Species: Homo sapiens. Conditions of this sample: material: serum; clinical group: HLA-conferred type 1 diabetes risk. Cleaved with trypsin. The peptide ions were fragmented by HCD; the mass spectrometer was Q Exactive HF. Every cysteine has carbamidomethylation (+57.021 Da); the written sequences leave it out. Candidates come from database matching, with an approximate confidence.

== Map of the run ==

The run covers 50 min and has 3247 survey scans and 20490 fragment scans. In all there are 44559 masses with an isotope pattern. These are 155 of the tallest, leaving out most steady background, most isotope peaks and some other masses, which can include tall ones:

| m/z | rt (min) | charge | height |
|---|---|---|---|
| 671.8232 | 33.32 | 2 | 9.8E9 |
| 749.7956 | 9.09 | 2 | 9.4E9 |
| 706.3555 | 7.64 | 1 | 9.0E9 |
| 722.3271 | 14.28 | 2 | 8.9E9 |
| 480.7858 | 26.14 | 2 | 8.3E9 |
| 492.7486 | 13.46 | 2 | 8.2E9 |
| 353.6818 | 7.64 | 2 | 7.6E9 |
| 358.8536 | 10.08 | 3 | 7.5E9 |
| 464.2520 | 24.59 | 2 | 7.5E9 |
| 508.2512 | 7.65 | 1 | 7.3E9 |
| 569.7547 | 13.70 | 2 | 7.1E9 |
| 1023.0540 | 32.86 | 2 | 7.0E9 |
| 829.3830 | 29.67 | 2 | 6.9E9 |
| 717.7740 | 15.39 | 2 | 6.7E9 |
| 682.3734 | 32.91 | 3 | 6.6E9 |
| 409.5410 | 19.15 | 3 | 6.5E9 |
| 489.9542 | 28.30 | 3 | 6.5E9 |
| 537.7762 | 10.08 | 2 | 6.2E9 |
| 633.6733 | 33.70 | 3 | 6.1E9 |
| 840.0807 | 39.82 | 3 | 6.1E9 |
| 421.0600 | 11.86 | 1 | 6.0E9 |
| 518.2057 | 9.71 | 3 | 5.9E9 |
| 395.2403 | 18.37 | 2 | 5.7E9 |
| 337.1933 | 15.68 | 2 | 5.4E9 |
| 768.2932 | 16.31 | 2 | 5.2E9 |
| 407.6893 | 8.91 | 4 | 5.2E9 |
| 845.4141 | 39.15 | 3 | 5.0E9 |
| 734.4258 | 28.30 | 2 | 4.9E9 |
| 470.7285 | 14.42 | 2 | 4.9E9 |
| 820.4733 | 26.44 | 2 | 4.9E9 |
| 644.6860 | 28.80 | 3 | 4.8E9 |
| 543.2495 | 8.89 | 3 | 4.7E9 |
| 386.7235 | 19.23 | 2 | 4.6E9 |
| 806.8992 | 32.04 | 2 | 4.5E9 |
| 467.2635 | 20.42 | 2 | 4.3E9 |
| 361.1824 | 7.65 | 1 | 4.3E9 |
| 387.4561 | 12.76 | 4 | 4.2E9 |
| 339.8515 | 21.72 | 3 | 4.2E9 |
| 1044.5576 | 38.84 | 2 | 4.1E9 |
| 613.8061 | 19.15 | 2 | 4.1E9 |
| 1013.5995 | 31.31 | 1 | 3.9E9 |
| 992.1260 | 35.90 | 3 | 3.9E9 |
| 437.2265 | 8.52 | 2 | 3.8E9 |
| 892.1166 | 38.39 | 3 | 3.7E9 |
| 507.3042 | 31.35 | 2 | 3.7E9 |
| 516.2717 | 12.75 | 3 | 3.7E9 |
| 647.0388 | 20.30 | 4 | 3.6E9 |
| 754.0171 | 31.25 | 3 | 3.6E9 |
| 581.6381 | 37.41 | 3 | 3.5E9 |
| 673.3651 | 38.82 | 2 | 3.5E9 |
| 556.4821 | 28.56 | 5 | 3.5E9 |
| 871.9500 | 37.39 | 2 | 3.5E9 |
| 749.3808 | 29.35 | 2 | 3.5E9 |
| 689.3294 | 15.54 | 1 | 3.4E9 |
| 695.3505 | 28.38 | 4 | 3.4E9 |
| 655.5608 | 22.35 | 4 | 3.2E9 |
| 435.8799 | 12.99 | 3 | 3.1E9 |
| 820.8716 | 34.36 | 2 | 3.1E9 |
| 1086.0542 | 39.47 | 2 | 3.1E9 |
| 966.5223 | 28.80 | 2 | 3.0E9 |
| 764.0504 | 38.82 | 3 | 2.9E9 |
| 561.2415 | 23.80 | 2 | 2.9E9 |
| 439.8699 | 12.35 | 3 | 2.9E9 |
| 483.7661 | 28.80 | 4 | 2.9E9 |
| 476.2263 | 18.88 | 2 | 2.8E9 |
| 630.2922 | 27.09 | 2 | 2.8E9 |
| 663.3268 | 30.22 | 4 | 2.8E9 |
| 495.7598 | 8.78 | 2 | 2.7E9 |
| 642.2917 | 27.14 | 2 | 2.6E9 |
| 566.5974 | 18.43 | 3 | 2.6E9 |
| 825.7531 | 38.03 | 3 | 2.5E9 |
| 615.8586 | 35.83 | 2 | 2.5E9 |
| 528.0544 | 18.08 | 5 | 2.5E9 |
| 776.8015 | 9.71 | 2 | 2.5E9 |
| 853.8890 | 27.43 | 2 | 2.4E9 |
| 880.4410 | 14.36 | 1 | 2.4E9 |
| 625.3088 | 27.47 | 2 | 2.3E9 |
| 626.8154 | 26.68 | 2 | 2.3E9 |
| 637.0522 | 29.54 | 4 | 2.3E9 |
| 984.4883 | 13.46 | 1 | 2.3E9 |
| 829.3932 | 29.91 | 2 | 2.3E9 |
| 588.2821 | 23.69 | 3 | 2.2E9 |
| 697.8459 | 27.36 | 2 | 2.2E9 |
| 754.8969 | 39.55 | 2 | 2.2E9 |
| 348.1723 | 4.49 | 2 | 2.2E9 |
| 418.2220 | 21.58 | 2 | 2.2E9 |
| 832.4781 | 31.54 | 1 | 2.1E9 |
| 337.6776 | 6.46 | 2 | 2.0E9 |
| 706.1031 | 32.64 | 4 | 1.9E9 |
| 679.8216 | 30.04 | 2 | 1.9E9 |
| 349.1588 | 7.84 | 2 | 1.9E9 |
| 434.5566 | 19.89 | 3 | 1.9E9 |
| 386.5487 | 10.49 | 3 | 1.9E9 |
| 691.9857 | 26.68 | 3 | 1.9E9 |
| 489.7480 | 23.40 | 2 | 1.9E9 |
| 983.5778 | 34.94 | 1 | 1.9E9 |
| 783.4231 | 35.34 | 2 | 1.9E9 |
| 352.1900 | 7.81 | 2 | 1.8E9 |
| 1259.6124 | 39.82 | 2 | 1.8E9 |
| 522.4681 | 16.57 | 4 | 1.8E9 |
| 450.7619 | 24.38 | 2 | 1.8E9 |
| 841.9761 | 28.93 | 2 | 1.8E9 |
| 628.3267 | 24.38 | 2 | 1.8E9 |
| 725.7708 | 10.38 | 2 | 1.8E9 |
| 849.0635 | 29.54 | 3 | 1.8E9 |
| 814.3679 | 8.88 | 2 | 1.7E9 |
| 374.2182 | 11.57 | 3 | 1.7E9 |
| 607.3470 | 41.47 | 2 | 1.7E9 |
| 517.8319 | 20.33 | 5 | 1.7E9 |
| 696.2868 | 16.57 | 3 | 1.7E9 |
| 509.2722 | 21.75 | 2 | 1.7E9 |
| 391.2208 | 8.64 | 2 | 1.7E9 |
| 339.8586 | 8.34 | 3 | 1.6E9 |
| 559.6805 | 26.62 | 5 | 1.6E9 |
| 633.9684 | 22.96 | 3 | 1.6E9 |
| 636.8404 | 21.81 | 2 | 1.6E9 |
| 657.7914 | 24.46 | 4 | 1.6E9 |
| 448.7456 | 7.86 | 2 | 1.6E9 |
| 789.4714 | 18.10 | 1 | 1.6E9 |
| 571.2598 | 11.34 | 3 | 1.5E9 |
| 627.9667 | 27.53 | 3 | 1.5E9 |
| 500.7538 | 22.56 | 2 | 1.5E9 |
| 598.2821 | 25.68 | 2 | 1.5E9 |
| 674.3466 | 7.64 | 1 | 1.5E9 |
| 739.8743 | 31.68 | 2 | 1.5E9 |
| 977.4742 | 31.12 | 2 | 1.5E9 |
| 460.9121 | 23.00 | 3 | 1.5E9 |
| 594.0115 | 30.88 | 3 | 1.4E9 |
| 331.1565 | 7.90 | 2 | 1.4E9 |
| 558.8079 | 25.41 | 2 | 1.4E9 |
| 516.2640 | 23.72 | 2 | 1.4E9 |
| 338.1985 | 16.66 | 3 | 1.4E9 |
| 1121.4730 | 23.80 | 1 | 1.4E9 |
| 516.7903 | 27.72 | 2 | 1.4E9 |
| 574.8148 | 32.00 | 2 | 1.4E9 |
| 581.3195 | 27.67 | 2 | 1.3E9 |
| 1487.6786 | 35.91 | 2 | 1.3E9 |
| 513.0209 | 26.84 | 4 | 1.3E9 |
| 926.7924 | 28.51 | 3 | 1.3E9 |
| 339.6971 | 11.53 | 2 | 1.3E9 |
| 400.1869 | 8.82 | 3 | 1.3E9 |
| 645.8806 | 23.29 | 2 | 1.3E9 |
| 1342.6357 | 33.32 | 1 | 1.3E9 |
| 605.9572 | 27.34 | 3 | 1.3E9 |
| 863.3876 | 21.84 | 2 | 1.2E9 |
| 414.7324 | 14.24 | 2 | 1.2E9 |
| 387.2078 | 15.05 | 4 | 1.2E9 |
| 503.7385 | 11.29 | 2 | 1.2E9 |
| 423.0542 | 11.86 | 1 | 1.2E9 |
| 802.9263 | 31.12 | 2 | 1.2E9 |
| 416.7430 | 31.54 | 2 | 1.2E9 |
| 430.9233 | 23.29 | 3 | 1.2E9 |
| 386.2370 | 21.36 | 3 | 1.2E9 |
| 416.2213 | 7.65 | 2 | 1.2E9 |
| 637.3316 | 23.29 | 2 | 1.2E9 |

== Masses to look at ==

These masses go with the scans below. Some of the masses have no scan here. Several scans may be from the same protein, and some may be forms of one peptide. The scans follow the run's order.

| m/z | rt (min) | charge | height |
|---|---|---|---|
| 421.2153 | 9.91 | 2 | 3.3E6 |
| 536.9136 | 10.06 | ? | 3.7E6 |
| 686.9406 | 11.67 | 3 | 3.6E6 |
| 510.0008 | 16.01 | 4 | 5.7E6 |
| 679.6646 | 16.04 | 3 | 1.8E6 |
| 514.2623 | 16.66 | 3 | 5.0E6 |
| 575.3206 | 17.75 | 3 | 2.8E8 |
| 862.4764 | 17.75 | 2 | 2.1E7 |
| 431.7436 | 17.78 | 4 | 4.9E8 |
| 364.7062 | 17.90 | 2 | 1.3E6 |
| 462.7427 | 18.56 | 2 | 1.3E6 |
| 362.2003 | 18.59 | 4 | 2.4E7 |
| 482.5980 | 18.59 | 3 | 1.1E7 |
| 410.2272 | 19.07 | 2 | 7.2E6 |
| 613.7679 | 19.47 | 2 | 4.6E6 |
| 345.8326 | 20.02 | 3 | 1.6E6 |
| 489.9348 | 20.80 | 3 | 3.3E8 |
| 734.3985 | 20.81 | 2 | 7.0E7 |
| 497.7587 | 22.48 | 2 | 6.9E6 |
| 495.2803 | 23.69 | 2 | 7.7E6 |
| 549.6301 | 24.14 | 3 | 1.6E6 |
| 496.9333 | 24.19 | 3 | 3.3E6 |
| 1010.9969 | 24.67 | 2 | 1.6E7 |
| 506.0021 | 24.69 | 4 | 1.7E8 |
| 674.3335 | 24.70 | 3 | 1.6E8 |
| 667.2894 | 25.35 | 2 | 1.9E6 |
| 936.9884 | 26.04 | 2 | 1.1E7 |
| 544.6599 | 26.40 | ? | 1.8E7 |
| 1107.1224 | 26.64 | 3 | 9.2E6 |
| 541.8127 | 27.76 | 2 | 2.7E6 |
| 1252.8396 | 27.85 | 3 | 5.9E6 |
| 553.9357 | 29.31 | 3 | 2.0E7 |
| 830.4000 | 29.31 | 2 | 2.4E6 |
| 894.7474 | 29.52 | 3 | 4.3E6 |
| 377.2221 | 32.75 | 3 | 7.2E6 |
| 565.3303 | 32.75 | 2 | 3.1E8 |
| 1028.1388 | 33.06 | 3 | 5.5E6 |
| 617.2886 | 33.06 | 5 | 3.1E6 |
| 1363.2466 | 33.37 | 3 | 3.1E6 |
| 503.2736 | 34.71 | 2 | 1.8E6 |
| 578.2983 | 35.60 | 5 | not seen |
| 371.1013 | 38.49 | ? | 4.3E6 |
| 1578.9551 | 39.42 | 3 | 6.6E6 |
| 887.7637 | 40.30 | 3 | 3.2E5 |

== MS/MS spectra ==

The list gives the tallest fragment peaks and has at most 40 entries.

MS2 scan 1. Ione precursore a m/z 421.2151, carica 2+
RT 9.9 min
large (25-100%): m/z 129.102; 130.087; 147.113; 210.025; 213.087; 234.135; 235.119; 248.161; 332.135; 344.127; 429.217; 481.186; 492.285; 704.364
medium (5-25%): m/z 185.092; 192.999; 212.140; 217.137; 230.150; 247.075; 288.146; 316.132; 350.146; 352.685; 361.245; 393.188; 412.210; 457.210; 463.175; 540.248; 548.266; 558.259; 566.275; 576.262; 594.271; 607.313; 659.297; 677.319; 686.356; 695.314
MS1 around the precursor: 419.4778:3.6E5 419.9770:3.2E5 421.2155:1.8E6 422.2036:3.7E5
Top hit: HPDMLTK 99%
Labelled peaks:
129.102	y1-H2O
130.087	y1-NH3
147.113	y1
185.092	internal-PD-CO
213.087	internal-PD
230.150	y2-H2O
235.119	b2
247.075	internal-DM
248.161	y2
332.135	b3-H2O
344.127	internal-PDM
350.146	b3
352.685	y6++
361.245	y3
412.210	p-H2O++
457.210	internal-PDML
463.175	b4-H2O
481.186	b4
492.285	y4
558.259	internal-PDMLT
566.275	a5
576.262	b5-H2O
594.271	b5
607.313	y5
686.356	y6-H2O
695.314	b6
704.364	y6

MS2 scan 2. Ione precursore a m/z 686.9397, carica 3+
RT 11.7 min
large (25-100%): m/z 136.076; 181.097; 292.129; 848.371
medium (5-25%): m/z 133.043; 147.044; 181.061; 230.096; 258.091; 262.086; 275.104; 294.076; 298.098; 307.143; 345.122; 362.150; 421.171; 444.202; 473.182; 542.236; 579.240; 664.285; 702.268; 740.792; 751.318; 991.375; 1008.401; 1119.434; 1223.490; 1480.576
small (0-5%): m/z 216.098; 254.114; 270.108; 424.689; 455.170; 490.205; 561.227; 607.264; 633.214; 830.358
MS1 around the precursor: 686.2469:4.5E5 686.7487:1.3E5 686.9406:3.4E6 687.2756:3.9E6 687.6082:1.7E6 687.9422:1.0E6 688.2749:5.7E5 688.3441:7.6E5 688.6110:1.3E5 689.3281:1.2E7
Top hit: YQEGTPCSQCPSGYHCK 99%
Labelled peaks:
133.043	imm. C(cam)
136.076	imm. Y
216.098	internal-SQ
230.096	internal-PC-CO
258.091	internal-PC
275.104	b2-NH3
292.129	b2
298.098	internal-HC
307.143	y2
345.122	internal-PCS
421.171	b3
424.689	y7++
444.202	y3
473.182	internal-PCSQ
542.236	internal-PSGYH
561.227	b5-H2O
579.240	b5
607.264	y4
633.214	internal-PCSQC
664.285	y5
702.268	internal-PSGYHC
740.792	y12++
751.318	y6
830.358	y7-H2O
848.371	y7
991.375	y8-NH3
1008.401	y8
1119.434	y9-NH3
1223.490	y10
1480.576	y12

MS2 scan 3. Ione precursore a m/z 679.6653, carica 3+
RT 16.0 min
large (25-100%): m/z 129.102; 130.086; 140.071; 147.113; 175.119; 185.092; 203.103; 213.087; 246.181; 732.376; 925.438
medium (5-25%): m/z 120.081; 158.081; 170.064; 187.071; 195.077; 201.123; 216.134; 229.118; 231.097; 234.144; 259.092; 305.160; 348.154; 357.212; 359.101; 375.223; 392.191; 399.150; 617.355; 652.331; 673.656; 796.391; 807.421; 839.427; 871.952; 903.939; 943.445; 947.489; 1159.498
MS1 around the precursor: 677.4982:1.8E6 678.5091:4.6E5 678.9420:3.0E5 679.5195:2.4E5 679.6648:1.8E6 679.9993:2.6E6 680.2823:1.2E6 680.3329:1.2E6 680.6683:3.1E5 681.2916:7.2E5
Top hit: ETEGLRQEM[+15.9949]SKDLEEVK 99%
Labelled peaks:
129.102	y1-H2O
130.086	y1-NH3
147.113	y1
187.071	internal-EG
201.123	internal-DL-CO
203.103	a2
213.087	b2-H2O
216.134	internal-SK
229.118	internal-DL
231.097	b2
246.181	y2
259.092	internal-EE
357.212	y3-H2O
375.223	y3
399.150	b4-H2O
617.355	y5
673.656	p-H2O+++
732.376	y6
796.391	b7-H2O
839.427	y14++
871.952	y15-CH4SO++
903.939	y15++
925.438	b8-H2O
943.445	b8
1159.498	b10-H2O

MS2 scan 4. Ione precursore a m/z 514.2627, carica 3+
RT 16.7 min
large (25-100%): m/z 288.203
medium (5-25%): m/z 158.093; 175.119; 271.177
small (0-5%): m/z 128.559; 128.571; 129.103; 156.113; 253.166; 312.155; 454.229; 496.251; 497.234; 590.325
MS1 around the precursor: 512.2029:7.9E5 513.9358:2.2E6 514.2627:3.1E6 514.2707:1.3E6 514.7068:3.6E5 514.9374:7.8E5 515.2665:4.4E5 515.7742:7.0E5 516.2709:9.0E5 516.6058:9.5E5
Top hit: unknown

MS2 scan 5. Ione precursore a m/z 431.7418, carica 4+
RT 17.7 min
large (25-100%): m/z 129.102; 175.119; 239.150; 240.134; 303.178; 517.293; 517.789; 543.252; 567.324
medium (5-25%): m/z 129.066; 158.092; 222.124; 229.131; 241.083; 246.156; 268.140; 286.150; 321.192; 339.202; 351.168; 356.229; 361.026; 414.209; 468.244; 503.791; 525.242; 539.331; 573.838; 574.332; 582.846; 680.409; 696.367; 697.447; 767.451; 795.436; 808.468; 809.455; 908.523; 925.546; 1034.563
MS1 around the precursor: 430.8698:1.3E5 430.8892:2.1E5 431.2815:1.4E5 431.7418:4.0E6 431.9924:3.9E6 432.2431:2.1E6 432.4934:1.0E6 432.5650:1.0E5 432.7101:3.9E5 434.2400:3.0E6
Top hit: QKVEPLRAELQEGAR 90%
Labelled peaks:
129.066	internal-GA
158.092	y1-NH3
175.119	y1
229.131	y2-NH3
239.150	b2-H2O
240.134	b2-NH3
246.156	y2
286.150	y3-NH3
303.178	y3
339.202	b3-NH3
356.229	b3
414.209	y4-H2O
468.244	b4-NH3
517.293	b9-H2O++
517.789	b9-NH3++
543.252	y5-NH3
567.324	internal-PLRAE
573.838	b10-H2O++
574.332	b10-NH3++
582.846	b10++
680.409	internal-PLRAEL
1034.563	b9-NH3

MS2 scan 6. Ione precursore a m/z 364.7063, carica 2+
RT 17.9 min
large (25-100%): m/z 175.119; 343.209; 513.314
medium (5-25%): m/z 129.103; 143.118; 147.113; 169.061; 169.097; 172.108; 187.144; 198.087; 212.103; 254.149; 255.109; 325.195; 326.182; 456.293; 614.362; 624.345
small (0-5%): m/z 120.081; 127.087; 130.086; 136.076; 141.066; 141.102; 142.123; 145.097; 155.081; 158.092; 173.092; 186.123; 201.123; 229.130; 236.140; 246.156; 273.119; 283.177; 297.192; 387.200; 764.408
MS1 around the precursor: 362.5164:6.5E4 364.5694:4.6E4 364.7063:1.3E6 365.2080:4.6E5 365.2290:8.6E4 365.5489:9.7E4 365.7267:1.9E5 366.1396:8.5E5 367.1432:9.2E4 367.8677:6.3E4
Top hit: ASGGPLAR 60%; or ASGGLPAR 35%
Labelled peaks for the leading candidate:
141.066	b2-H2O
158.092	y1-NH3
175.119	y1
198.087	b3-H2O
212.103	internal-GGP
229.130	y2-NH3
246.156	y2
255.109	b4-H2O
273.119	b4
456.293	y4
513.314	y5

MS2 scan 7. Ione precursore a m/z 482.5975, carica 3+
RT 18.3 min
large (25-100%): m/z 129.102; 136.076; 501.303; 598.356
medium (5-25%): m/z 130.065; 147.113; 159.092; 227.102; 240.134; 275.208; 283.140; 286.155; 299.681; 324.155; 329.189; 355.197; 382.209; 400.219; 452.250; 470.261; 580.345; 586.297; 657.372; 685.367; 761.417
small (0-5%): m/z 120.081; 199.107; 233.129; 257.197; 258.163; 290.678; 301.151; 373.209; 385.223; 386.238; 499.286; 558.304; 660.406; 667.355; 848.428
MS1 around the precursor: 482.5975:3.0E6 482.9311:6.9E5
Top hit: GDKVWVYPPEKK 99%
Labelled peaks:
129.102	y1-H2O
136.076	imm. Y
147.113	y1
159.092	imm. W
199.107	internal-PE-CO
227.102	internal-PE
257.197	y2-H2O
275.208	y2
283.140	b3-H2O
286.155	internal-VW
290.678	y5-H2O++
299.681	y5++
301.151	b3
324.155	internal-PPE
355.197	internal-PEK
382.209	b4-H2O
385.223	internal-VWV
386.238	y3-H2O
400.219	b4
452.250	internal-PPEK
501.303	y4
558.304	a5
580.345	y5-H2O
586.297	b5
598.356	y5
657.372	a6
667.355	b6-H2O
685.367	b6
761.417	y6
848.428	b7

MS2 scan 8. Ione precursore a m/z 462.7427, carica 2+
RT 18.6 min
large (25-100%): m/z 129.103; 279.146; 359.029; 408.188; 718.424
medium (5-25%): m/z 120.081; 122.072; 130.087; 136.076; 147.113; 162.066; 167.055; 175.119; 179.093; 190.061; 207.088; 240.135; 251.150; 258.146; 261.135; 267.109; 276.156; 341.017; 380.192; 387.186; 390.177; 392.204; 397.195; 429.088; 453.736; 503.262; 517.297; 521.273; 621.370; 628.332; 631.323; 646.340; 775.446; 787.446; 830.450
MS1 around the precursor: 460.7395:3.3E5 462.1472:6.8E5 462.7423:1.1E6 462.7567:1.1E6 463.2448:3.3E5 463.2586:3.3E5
Top hit: [+27.9949]-LHELQEK 90%
Labelled peaks:
129.103	y1-H2O
130.087	y1-NH3
147.113	y1
251.150	a2
258.146	y2-H2O
267.109	internal-HE
276.156	y2
279.146	b2
380.192	a3
387.186	y3-NH3
390.177	b3-H2O
392.204	y6++
408.188	b3
453.736	p-H2O++
503.262	b4-H2O
517.297	y4
521.273	b4
628.332	y5-H2O
631.323	b5-H2O
646.340	y5

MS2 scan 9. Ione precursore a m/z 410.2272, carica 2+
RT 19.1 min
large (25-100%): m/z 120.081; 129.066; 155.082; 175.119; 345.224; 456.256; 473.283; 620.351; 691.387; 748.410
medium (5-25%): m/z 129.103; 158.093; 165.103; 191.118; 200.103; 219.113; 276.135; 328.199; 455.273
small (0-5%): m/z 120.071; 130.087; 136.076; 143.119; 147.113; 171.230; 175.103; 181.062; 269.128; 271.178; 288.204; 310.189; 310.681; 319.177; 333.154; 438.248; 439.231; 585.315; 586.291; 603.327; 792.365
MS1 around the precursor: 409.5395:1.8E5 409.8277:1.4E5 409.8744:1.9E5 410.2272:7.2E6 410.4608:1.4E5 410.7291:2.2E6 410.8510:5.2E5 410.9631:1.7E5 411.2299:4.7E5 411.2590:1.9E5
Top hit: AGAFQGLR 99%
Labelled peaks:
120.081	imm. F
129.066	b2
158.093	y1-NH3
175.119	y1
191.118	internal-AF-CO
200.103	b3
219.113	internal-AF
271.178	y2-NH3
276.135	internal-FQ
288.204	y2
310.681	y5++
328.199	y3-NH3
333.154	internal-FQG
345.224	y3
455.273	y4-H2O
456.256	y4-NH3
473.283	y4
603.327	y5-NH3
620.351	y5
691.387	y6
748.410	y7

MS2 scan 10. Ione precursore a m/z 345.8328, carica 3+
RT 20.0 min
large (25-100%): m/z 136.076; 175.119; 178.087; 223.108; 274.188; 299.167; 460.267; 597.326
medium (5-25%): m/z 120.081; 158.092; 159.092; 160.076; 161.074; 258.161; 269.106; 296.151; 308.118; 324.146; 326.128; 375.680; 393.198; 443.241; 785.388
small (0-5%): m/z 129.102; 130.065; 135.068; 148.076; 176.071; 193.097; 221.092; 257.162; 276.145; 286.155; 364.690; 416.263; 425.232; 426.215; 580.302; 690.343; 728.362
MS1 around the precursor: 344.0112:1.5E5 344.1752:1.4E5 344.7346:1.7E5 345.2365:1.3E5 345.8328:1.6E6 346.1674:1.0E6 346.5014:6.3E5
Top hit: SYGMHWVR 99%
Labelled peaks:
136.076	imm. Y
158.092	y1-NH3
159.092	imm. W
175.119	y1
193.097	internal-YG-CO
221.092	internal-YG
223.108	a2
257.162	y2-NH3
258.161	internal-WV-CO
269.106	internal-MH
274.188	y2
286.155	internal-WV
296.151	internal-HW-CO
299.167	y4++
324.146	internal-HW
326.128	internal-GMH
364.690	y5++
393.198	y6++
443.241	y3-NH3
460.267	y3
580.302	y4-NH3
597.326	y4
728.362	y5
785.388	y6

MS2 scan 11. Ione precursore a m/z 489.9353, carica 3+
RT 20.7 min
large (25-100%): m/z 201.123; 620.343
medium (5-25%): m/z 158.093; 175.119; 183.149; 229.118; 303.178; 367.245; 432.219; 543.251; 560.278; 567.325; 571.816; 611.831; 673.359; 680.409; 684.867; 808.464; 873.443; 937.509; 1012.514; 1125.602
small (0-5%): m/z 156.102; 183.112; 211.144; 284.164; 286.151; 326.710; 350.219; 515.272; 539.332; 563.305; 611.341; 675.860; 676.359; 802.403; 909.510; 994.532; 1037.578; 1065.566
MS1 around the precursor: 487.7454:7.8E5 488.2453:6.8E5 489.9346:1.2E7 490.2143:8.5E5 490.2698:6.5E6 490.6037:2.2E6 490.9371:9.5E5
Top hit: VEPLRAELQEGAR 99%
Labelled peaks:
158.093	y1-NH3
175.119	y1
183.149	internal-PL-CO
201.123	a2
211.144	internal-PL
229.118	b2
286.151	y3-NH3
303.178	y3
367.245	internal-PLR
432.219	y4
515.272	y9++
543.251	y5-NH3
560.278	y5
563.305	y10-NH3++
567.325	internal-PLRAE
571.816	y10++
611.341	y11-H2O++
611.831	b11++
620.343	y11++
673.359	y6
675.860	y12-H2O++
676.359	y12-H2O++ 13C
680.409	internal-PLRAEL
684.867	y12++
802.403	y7
873.443	y8
1012.514	y9-NH3
1125.602	y10-NH3

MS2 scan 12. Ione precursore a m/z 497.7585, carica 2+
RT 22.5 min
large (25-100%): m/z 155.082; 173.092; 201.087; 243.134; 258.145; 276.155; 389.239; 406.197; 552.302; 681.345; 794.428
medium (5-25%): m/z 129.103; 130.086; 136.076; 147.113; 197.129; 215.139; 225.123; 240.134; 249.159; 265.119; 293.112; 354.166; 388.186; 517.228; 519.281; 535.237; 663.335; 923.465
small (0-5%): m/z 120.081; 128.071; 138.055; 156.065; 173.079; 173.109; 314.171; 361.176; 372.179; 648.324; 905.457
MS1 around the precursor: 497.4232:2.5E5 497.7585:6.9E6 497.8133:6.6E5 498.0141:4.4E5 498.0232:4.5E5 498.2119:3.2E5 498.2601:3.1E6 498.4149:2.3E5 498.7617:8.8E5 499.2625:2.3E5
Top hit: AEIEYLEK 99%
Labelled peaks:
129.103	y1-H2O
130.086	y1-NH3
136.076	imm. Y
147.113	y1
173.092	a2
201.087	b2
215.139	internal-EI-CO
225.123	internal-EI-H2O
243.134	internal-EI
258.145	y2-H2O
265.119	internal-EY-CO
276.155	y2
293.112	internal-EY
314.171	b3
354.166	internal-EIE-H2O
372.179	internal-EIE
388.186	internal-IEY-H2O
389.239	y3
406.197	internal-IEY
519.281	internal-IEYL
535.237	internal-EIEY
552.302	y4
663.335	y5-H2O
681.345	y5
794.428	y6
905.457	y7-H2O
923.465	y7

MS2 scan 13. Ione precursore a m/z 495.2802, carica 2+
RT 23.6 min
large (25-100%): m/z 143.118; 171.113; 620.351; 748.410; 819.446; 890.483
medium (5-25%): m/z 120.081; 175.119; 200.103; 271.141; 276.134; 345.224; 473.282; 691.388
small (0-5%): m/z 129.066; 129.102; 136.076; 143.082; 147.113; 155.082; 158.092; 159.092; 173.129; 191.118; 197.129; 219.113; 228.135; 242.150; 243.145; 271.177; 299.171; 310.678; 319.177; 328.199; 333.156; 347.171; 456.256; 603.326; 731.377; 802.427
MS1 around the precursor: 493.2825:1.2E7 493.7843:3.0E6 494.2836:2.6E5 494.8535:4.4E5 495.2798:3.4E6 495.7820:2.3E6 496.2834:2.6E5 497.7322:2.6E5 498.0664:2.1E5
Against scan 9, this peptide measures about 170.11 Da heavier. Recurring here: that scan's y1, y3, y4, y5, y5++, y6 and y7. Moved by the same mass: scan 9's b2 to 299.171 (b4 here).
Top hit: VAAGAFQGLR 99%
Labelled peaks:
120.081	imm. F
129.066	internal-AG
143.082	internal-AA
143.118	a2
158.092	y1-NH3
171.113	b2
175.119	y1
191.118	internal-AF-CO
200.103	internal-AAG
219.113	internal-AF
242.150	b3
271.141	internal-AAGA
271.177	y2-NH3
276.134	internal-FQ
299.171	b4
310.678	y5++
328.199	y3-NH3
333.156	internal-FQG
345.224	y3
347.171	internal-AFQ
456.256	y4-NH3
473.282	y4
603.326	y5-NH3
620.351	y5
691.388	y6
731.377	y7-NH3
748.410	y7
802.427	y8-NH3
819.446	y8
890.483	y9

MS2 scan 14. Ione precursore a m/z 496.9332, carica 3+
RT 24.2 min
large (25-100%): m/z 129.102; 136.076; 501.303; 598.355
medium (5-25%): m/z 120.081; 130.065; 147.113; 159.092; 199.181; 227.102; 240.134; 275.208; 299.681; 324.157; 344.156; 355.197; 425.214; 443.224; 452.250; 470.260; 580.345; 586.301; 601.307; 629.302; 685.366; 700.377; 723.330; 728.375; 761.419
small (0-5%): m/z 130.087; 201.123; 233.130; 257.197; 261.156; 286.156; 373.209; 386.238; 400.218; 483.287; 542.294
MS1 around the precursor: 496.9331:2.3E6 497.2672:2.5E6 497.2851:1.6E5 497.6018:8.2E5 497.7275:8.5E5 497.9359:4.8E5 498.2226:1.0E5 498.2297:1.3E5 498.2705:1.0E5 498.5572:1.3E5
Relative to scan 7, the neutral mass is about 43.01 Da heavier. Recurring here: that scan's y1, y2, y4, y5, y5++ and y6. Moved by the same mass: that scan's b3 to 344.156, b4 to 443.224, b5 to 629.302, b6 to 728.375.
Top hit: [+43.0058]-GDKVWVYPPEKK 80%
Labelled peaks:
129.102	y1-H2O
130.087	y1-NH3
136.076	imm. Y
147.113	y1
159.092	imm. W
227.102	internal-PE
257.197	y2-H2O
275.208	y2
286.156	internal-VW
299.681	y5++
324.157	internal-PPE
344.156	b3
355.197	internal-PEK
386.238	y3-H2O
425.214	b4-H2O
443.224	b4
452.250	internal-PPEK
483.287	y4-H2O
501.303	y4
580.345	y5-H2O
598.355	y5
601.307	a5
629.302	b5
700.377	a6
728.375	b6
761.419	y6

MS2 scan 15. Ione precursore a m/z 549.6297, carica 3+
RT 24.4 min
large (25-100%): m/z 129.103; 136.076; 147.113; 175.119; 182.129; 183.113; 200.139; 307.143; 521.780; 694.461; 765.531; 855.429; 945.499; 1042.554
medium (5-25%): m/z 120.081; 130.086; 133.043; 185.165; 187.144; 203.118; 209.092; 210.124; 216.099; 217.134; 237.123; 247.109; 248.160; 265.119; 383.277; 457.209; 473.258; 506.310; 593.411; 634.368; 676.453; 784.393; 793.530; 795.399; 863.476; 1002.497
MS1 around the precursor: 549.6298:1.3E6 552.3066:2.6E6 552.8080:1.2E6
Top hit: QVYTLPPSRDELTK 90%
Labelled peaks:
129.103	y1-H2O
130.086	y1-NH3
136.076	imm. Y
147.113	y1
200.139	a2
210.124	b2-H2O
248.160	y2
473.258	y8++
521.780	b9++
945.499	y8
1042.554	b9

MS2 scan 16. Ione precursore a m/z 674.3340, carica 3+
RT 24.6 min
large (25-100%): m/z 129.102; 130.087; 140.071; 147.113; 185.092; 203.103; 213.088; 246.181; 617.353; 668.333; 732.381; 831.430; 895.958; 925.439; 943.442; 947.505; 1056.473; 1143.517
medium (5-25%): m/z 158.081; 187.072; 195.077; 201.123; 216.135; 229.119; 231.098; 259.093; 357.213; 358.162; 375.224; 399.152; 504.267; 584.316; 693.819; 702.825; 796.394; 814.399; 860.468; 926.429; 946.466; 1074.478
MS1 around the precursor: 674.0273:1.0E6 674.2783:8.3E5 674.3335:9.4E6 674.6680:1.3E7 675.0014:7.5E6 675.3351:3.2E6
Relative to scan 3, the neutral mass is about 15.99 Da lighter. Shared peaks include scan 3's b2, b8, y1, y2, y3, y5 and y6. Moved by the same mass, divided by the ion's charge: scan 3's y14++ to 831.430, y15++ to 895.958.
Top hit: ETEGLRQEMSKDLEEVK 99%
Labelled peaks:
129.102	y1-H2O
130.087	y1-NH3
147.113	y1
187.072	internal-EG
201.123	internal-DL-CO
203.103	a2
213.088	b2-H2O
216.135	internal-SK
229.119	internal-DL
231.098	b2
246.181	y2
259.093	internal-EE
357.213	y3-H2O
358.162	internal-DLE
375.224	y3
399.152	b4-H2O
504.267	y4
617.353	y5
668.333	y11++
693.819	b12-H2O++
702.825	b12++
732.381	y6
796.394	b7-H2O
814.399	b7
831.430	y14++
860.468	y7
895.958	y15++
925.439	b8-H2O
926.429	b8-NH3
943.442	b8
946.466	y16++
947.505	y8
1056.473	b9-H2O
1074.478	b9
1143.517	b10-H2O

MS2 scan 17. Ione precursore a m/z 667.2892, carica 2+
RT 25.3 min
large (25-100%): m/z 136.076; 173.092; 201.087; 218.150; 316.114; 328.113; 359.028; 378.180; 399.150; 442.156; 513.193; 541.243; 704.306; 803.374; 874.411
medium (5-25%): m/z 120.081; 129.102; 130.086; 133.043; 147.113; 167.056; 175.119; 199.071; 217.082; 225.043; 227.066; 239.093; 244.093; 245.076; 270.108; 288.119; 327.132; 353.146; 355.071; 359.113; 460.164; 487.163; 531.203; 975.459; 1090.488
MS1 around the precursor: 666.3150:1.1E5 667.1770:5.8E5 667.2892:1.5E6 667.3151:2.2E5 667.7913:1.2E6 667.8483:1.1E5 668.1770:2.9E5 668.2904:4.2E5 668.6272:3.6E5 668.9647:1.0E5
Top hit: [+43.0058]-AEDTAVYYCAK 90%
Labelled peaks:
129.102	y1-H2O
130.086	y1-NH3
133.043	imm. C(cam)
136.076	imm. Y
147.113	y1
173.092	internal-TA
199.071	internal-DT-H2O
217.082	internal-DT
218.150	y2
227.066	internal-ED-H2O
244.093	b2
245.076	internal-ED
270.108	internal-DTA-H2O
288.119	internal-DTA
327.132	internal-YY
378.180	y3
442.156	b4-H2O
460.164	b4
487.163	internal-YYC
513.193	b5-H2O
531.203	b5
541.243	y4
704.306	y5
803.374	y6
874.411	y7
975.459	y8
1090.488	y9

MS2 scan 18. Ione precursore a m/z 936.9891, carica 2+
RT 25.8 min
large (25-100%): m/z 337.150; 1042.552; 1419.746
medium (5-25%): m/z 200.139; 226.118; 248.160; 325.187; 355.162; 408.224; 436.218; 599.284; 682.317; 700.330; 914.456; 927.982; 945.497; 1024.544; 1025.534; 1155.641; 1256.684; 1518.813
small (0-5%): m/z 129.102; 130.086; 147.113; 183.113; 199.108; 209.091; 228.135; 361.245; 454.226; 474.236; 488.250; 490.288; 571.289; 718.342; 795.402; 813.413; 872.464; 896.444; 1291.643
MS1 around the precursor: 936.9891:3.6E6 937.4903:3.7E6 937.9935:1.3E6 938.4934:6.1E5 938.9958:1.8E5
Relative to scan 15, this peptide measures about 226.10 Da heavier. Shared peaks include scan 15's y1, y2 and y8.
Top hit: EPQVYTLPPSRDELTK 99%
Labelled peaks:
129.102	y1-H2O
130.086	y1-NH3
147.113	y1
199.108	a2
200.139	internal-QV-CO
209.091	b2-H2O
226.118	internal-PQ
228.135	internal-QV
248.160	y2
325.187	internal-PQV
337.150	b3-H2O
355.162	b3
361.245	y3
436.218	b4-H2O
454.226	b4
488.250	internal-PQVY
490.288	y4
599.284	b5-H2O
682.317	internal-PPSRDE
700.330	b6-H2O
718.342	b6
813.413	b14++
872.464	y15++
927.982	p-H2O++
945.497	y8
1024.544	y9-H2O
1025.534	b9
1042.552	y9
1155.641	y10
1256.684	y11
1419.746	y12
1518.813	y13

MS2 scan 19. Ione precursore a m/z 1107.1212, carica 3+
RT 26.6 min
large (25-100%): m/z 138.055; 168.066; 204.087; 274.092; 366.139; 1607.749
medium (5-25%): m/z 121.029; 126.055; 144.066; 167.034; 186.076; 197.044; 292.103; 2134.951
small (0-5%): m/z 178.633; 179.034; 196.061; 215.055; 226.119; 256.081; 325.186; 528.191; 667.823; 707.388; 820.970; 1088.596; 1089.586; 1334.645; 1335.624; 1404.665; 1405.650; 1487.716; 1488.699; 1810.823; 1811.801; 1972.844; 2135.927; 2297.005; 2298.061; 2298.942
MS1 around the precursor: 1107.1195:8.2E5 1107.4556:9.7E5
Top hit: no peptide assigned

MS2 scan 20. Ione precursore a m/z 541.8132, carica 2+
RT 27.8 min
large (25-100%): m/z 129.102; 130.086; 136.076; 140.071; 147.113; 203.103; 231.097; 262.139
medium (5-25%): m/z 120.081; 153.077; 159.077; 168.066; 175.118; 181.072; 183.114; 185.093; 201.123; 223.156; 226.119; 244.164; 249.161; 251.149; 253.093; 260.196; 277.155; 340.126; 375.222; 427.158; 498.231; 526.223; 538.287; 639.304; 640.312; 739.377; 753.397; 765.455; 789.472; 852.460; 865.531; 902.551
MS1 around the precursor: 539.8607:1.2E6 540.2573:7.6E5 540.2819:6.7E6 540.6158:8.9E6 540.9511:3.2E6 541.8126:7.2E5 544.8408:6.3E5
Top hit: [+43.0058]-HITSLEVIK 90%
Labelled peaks:
129.102	y1-H2O
130.086	y1-NH3
147.113	y1
153.077	a1
181.072	b1
260.196	y2
789.472	y7
902.551	y8

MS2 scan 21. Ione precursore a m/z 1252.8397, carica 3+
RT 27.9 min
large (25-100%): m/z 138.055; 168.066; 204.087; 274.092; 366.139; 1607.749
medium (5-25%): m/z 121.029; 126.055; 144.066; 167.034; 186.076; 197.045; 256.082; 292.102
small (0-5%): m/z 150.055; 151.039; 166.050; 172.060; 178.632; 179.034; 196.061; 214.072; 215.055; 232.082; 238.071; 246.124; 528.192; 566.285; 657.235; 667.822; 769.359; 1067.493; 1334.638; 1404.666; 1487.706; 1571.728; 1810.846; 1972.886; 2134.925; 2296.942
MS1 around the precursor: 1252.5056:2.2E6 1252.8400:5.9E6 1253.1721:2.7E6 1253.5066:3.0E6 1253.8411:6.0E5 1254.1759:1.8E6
Top hit: none found

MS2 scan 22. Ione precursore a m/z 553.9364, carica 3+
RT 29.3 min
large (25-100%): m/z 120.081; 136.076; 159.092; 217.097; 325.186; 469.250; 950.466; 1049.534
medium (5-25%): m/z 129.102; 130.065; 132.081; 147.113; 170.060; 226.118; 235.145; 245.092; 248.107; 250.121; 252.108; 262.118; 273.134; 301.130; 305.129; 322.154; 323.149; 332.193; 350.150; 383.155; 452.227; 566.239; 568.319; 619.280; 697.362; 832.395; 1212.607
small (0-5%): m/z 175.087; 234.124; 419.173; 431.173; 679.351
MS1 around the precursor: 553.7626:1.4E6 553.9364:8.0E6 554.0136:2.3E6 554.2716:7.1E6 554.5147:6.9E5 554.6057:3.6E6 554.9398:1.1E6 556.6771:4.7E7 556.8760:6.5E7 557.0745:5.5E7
Top hit: FNWYVD[-18.0106]GVEVHNAK 85%
Labelled peaks:
120.081	imm. F
129.102	y1-H2O
136.076	imm. Y
147.113	y1
159.092	imm. W
234.124	a2
245.092	b2-NH3
252.108	internal-HN
262.118	b2
273.134	internal-NW-CO
301.130	internal-NW
322.154	internal-WY-CO
332.193	y3
350.150	internal-WY
383.155	internal-D[-18.0106]GVE
431.173	b3-NH3
452.227	y4-NH3
469.250	y4
568.319	y5
679.351	y6-H2O
697.362	y6
950.466	y9
1049.534	y10
1212.607	y11

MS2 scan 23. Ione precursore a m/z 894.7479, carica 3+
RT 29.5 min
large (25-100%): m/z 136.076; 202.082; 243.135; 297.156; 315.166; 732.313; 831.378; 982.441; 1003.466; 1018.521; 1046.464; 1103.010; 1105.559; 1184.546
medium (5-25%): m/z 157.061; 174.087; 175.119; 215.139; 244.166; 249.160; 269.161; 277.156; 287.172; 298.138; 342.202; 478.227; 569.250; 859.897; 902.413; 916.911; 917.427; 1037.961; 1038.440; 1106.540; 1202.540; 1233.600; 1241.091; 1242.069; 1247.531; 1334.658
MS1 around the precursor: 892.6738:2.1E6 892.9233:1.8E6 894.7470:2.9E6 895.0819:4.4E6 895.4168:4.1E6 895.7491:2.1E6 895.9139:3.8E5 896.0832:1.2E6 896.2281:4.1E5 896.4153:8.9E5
Top hit: NSLYLQM[+15.9949]NS[+27.9949]LRAEDTAVYYCAR 80%
Labelled peaks:
136.076	imm. Y
174.087	a2
175.119	y1
202.082	b2
249.160	internal-LY-CO
277.156	internal-LY
287.172	a3
297.156	b3-H2O
298.138	b3-NH3
315.166	b3
478.227	b4
569.250	y4
732.313	y5
831.378	y6
902.413	y7
917.427	b16-H2O++
982.441	y16++
1003.466	y8
1037.961	y17-NH3++
1046.464	y17++
1103.010	y18++
1184.546	y19++
1241.091	y20++
1247.531	y10

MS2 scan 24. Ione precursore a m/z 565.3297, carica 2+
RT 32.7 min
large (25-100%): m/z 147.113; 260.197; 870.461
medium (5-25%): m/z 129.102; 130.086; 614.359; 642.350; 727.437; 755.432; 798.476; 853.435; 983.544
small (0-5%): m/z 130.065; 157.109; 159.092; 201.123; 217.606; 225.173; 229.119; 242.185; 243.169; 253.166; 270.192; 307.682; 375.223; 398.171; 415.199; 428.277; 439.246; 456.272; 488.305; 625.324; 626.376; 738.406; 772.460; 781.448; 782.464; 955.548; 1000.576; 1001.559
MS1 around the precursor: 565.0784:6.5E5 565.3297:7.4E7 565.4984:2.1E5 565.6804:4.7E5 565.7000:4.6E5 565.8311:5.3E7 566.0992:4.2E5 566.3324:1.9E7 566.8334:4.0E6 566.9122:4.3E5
Top hit: RLWWLDLK 99%
Labelled peaks:
129.102	y1-H2O
130.086	y1-NH3
147.113	y1
159.092	imm. W
201.123	internal-LD-CO
229.119	internal-LD
242.185	y2-H2O
243.169	y2-NH3
253.166	b2-NH3
260.197	y2
270.192	b2
375.223	y3
415.199	internal-WLD
428.277	a3
439.246	b3-NH3
456.272	b3
488.305	y4
614.359	a4
625.324	b4-NH3
642.350	b4
727.437	a5
738.406	b5-NH3
755.432	b5
853.435	b6-NH3
870.461	b6
955.548	y7-H2O
983.544	b7

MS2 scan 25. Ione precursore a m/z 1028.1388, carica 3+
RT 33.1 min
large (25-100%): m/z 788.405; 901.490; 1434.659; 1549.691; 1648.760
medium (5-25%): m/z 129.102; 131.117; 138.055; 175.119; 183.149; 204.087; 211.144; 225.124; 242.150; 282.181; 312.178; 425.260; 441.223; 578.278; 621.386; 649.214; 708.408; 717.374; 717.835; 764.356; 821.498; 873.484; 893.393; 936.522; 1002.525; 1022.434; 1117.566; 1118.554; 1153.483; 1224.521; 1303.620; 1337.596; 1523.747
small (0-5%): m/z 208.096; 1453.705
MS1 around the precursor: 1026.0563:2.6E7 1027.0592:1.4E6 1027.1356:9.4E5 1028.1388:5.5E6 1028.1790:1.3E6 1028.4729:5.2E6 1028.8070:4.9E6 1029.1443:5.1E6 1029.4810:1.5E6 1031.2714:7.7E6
Top hit: RGENLFAITDEGMDVPLAMEEWHHER 99%
Labelled peaks:
175.119	y1
183.149	internal-PL-CO
211.144	internal-PL
282.181	internal-PLA
441.223	y3
578.278	y4
717.374	b6
717.835	b13++
764.356	y5
788.405	b7
893.393	y6
901.490	b8
1002.525	b9
1022.434	y7
1117.566	b10
1153.483	y8
1224.521	y9
1303.620	b12
1337.596	y10
1434.659	b13
1549.691	b14
1648.760	b15

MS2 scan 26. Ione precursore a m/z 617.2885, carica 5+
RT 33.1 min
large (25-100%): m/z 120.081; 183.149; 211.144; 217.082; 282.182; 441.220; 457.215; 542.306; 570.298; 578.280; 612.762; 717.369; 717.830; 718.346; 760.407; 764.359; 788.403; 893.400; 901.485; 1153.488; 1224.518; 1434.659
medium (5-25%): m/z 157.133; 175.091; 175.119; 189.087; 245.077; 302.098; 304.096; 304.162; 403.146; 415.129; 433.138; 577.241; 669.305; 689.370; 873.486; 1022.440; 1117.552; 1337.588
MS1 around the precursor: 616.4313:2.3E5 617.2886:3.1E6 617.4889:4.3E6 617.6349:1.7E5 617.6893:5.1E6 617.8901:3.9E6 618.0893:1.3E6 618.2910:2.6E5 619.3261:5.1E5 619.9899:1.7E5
The same neutral mass as scan 25, in a different charge state and at about the same time. The peaks in common include scan 25's y3, y4, y5, y6, y7, y8, y9 and y10.
Top hit: RGENLFAITDEGMDVPLAMEEWHHER 99%
Labelled peaks:
120.081	imm. F
175.119	y1
183.149	internal-PL-CO
189.087	internal-TD-CO
211.144	internal-PL
217.082	internal-TD
245.077	internal-DE
282.182	internal-PLA
302.098	internal-DEG
304.096	internal-GMD
304.162	y2
403.146	internal-TDEG
433.138	internal-DEGM
441.220	y3
457.215	b4
542.306	a5
570.298	b5
577.241	y8++
578.280	y4
612.762	y9++
669.305	y10++
689.370	a6
717.369	b6
717.830	b13++
760.407	a7
764.359	y5
788.403	b7
873.486	a8
893.400	y6
901.485	b8
1022.440	y7
1117.552	b10
1153.488	y8
1224.518	y9
1337.588	y10
1434.659	b13

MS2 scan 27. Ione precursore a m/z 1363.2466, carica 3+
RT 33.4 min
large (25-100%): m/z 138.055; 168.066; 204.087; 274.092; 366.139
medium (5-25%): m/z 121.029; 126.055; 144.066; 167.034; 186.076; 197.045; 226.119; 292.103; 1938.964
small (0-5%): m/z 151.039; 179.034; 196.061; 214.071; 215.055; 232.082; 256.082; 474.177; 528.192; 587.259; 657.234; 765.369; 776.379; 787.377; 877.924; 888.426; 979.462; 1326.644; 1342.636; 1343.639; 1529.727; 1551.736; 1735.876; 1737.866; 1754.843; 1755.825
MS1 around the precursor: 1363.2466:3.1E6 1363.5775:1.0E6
Top hit: ALPQPQNVTSLLGCTH plus an N-glycan near 2352 Da; its composition is open 90%
Labelled peaks:
138.055	HexNAc fragment oxonium
144.066	HexNAc fragment oxonium
168.066	HexNAc-2H2O oxonium
186.076	HexNAc-H2O oxonium
204.087	HexNAc oxonium
226.119	internal-PQ
274.092	NeuAc-H2O oxonium
292.103	NeuAc oxonium
366.139	HexHexNAc oxonium
474.177	y4
528.192	Hex2HexNAc oxonium
587.259	y5
657.234	HexHexNAcNeuAc oxonium
776.379	y14++
787.377	y7
888.426	y8
1326.644	y12
1551.736	y14
1735.876	Y0
1938.964	Y1

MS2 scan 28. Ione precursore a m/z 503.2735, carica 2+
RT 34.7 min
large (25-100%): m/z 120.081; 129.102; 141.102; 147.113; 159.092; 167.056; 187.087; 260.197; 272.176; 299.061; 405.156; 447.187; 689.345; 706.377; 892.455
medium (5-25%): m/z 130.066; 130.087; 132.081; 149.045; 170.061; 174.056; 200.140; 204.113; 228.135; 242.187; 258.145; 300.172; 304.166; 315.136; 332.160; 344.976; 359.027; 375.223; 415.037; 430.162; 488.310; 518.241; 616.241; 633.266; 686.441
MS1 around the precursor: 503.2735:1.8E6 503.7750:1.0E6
Compared with scan 24, the neutral mass is about 124.11 Da lighter. The peaks in common include that scan's y1, y2, y3 and y4. Moved by the same mass: scan 24's b4 to 518.241 (b3 here).
Top hit: LWW[+31.9898]LDLK 90%
Labelled peaks:
129.102	y1-H2O
130.087	y1-NH3
147.113	y1
159.092	imm. W
242.187	y2-H2O
260.197	y2
272.176	a2
300.172	b2
304.166	internal-W[+31.9898]L-CO
332.160	internal-W[+31.9898]L
375.223	y3
405.156	internal-WW[+31.9898]
447.187	internal-W[+31.9898]LD
488.310	y4
518.241	b3
633.266	internal-WW[+31.9898]LD
689.345	y5-NH3
706.377	y5
892.455	y6

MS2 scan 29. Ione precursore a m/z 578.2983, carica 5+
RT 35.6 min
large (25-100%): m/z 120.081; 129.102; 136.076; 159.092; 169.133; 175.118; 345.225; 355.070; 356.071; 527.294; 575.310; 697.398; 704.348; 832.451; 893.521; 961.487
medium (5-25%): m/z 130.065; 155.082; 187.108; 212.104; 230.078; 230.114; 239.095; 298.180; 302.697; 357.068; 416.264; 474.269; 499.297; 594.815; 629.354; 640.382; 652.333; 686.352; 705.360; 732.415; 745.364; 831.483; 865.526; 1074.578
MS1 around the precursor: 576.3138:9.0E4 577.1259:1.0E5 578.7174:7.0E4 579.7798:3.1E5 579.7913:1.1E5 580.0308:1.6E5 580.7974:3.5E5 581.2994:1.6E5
Top hit: LREQLGPVTQEFWDNLEKETEGLR 99%
Labelled peaks:
120.081	imm. F
155.082	internal-GP
159.092	imm. W
175.118	y1
212.104	internal-TQ-H2O
230.078	internal-DN
230.114	internal-TQ
345.225	y3
474.269	y4
499.297	a4
527.294	b4
575.310	y5
594.815	y10++
640.382	b5
652.333	y11++
686.352	y6-H2O
697.398	b6
704.348	y6
745.364	y12++
832.451	y7
865.526	a8
893.521	b8
961.487	y8
1074.578	y9

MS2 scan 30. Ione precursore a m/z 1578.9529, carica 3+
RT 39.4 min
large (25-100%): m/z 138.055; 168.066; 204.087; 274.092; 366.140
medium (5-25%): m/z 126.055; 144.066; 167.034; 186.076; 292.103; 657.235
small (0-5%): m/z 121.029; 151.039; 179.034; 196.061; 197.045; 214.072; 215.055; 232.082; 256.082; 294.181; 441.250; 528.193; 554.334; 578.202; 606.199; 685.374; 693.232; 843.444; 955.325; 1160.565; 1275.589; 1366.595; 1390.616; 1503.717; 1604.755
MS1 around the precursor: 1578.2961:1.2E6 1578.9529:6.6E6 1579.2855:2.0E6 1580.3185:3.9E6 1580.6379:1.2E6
Top hit: unknown

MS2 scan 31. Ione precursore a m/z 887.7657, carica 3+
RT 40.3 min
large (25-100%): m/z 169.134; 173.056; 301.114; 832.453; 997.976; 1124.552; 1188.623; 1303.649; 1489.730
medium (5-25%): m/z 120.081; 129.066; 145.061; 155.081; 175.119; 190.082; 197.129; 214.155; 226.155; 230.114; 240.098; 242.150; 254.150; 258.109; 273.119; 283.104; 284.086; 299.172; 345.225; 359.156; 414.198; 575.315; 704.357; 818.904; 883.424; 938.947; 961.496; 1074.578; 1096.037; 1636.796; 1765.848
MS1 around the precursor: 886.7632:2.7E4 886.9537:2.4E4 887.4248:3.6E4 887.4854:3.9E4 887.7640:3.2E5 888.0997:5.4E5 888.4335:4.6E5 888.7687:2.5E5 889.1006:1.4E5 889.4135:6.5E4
Compared with scan 29, the neutral mass is about 226.18 Da lighter. Recurring here: scan 29's y1, y3, y5, y6, y7, y8 and y9. Shifted by that mass: that scan's b4 to 301.114 (b2 here), b5 to 414.198 (b3 here).
Top hit: [+43.0058]-EQLGPVTQEFWDNLEKETEGLR 90%
Labelled peaks:
120.081	imm. F
145.061	a1
155.081	internal-GP
169.134	internal-PV-CO
173.056	b1
175.119	y1
197.129	internal-PV
214.155	internal-QL-CO
230.114	internal-TQ
240.098	internal-QE-H2O
242.150	internal-QL
254.150	internal-GPV
258.109	internal-QE
273.119	a2
283.104	b2-H2O
284.086	b2-NH3
299.172	internal-QLG
301.114	b2
345.225	y3
359.156	internal-TQE
414.198	b3
575.315	y5
704.357	y6
818.904	y13++
832.453	y7
883.424	y14++
938.947	y15-NH3++
961.496	y8
997.976	y16++
1074.578	y9
1096.037	y18++
1124.552	y19++
1188.623	y10
1303.649	y11
1489.730	y12
1636.796	y13
1765.848	y14

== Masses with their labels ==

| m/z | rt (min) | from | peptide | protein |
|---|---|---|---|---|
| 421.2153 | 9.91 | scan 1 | HPDMLTK | CPB2 |
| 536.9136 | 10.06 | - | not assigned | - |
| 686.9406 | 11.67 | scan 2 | YQEGTPCSQCPSGYHCK | PI16 |
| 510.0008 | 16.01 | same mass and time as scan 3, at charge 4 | ETEGLRQEM[+15.9949]SKDLEEVK | APOA1 |
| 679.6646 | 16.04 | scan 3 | ETEGLRQEM[+15.9949]SKDLEEVK | APOA1 |
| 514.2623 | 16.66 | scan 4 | not assigned | - |
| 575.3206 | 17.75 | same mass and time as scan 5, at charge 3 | QKVEPLRAELQEGAR | APOA1 |
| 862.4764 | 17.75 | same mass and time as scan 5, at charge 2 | QKVEPLRAELQEGAR | APOA1 |
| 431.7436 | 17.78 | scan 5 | QKVEPLRAELQEGAR | APOA1 |
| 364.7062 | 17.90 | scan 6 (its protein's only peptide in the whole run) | ASGGPLAR (uncertain) | BRI3BP, if the peptide is right (rests on one peptide) |
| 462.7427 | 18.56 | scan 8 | [+27.9949]-LHELQEK | APOA1 |
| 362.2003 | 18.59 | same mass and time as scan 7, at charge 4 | GDKVWVYPPEKK | HPX |
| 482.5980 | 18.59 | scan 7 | GDKVWVYPPEKK | HPX |
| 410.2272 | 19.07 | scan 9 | AGAFQGLR | LRG1 |
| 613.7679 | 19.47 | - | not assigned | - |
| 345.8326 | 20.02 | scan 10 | SYGMHWVR | IGHV3-33 (or a close relative) |
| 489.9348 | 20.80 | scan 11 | VEPLRAELQEGAR | APOA1 |
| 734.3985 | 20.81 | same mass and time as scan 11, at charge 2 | VEPLRAELQEGAR | APOA1 |
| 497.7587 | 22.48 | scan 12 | AEIEYLEK | SELL |
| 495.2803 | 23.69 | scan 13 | VAAGAFQGLR | LRG1 |
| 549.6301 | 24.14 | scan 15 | QVYTLPPSRDELTK | Immunoglobulin gamma-1 heavy chain (P0DOX5) (or a close relative) |
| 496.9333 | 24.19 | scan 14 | [+43.0058]-GDKVWVYPPEKK (uncertain) | HPX, if the peptide is right |
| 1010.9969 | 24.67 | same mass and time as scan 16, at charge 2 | ETEGLRQEMSKDLEEVK | APOA1 |
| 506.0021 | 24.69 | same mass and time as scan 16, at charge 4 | ETEGLRQEMSKDLEEVK | APOA1 |
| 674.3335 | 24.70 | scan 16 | ETEGLRQEMSKDLEEVK | APOA1 |
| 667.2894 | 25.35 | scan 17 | [+43.0058]-AEDTAVYYCAK | IGHV3-23 (or a close relative) |
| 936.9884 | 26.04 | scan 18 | EPQVYTLPPSRDELTK | Immunoglobulin gamma-1 heavy chain (P0DOX5) (or a close relative) |
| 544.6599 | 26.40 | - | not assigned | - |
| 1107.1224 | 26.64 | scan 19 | not assigned | - |
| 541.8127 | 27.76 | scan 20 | [+43.0058]-HITSLEVIK | PF4 (or a close relative) |
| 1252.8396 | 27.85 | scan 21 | not assigned | - |
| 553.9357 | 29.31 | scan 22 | FNWYVD[-18.0106]GVEVHNAK | Immunoglobulin gamma-1 heavy chain (P0DOX5) (or a close relative) |
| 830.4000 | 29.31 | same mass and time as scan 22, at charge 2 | FNWYVD[-18.0106]GVEVHNAK | Immunoglobulin gamma-1 heavy chain (P0DOX5) (or a close relative) |
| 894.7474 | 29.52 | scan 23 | NSLYLQM[+15.9949]NS[+27.9949]LRAEDTAVYYCAR (uncertain) | IGHV3-48 (or a close relative), if the peptide is right |
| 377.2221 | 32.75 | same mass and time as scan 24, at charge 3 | RLWWLDLK | HPX |
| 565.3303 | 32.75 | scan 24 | RLWWLDLK | HPX |
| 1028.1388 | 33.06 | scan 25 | RGENLFAITDEGMDVPLAMEEWHHER | PI16 |
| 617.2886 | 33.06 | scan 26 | RGENLFAITDEGMDVPLAMEEWHHER | PI16 |
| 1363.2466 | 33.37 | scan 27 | ALPQPQNVTSLLGCTH plus an N-glycan near 2352 Da; its composition is open | HPX |
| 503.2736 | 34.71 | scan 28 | LWW[+31.9898]LDLK | HPX |
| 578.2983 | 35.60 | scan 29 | LREQLGPVTQEFWDNLEKETEGLR | APOA1 |
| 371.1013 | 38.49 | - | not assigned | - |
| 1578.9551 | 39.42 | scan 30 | not assigned | - |
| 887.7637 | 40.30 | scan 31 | [+43.0058]-EQLGPVTQEFWDNLEKETEGLR | APOA1 |

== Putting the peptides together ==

- Scans 2, 25 and 26: 2 peptides of Peptidase inhibitor 16 (PI16, Q6UXB8). These scans cover residues 85-110 and 177-193 of its 463 residues.
- Scans 3, 5, 8, 11, 16, 29 and 31: 6 peptides of Apolipoprotein A-I (APOA1, P02647). These scans cover residues 84-118, 141-155 and 158-164 of its 267 residues.
- Scans 7, 24, 27 and 28: 4 peptides of Hemopexin (HPX, P02790). These scans cover residues 113-124, 379-386 and 447-462 of its 462 residues. Scan 14 may belong here too.
- Scans 9 and 13: 2 peptides of Leucine-rich alpha-2-glycoprotein (LRG1, P02750). These scans cover residues 251-260 of its 347 residues.
- Scans 15, 18 and 22: 3 peptides of Immunoglobulin gamma-1 heavy chain (P0DOX5). These scans cover residues 277-290 and 347-362 of its 449 residues. Each could also come from a close relative.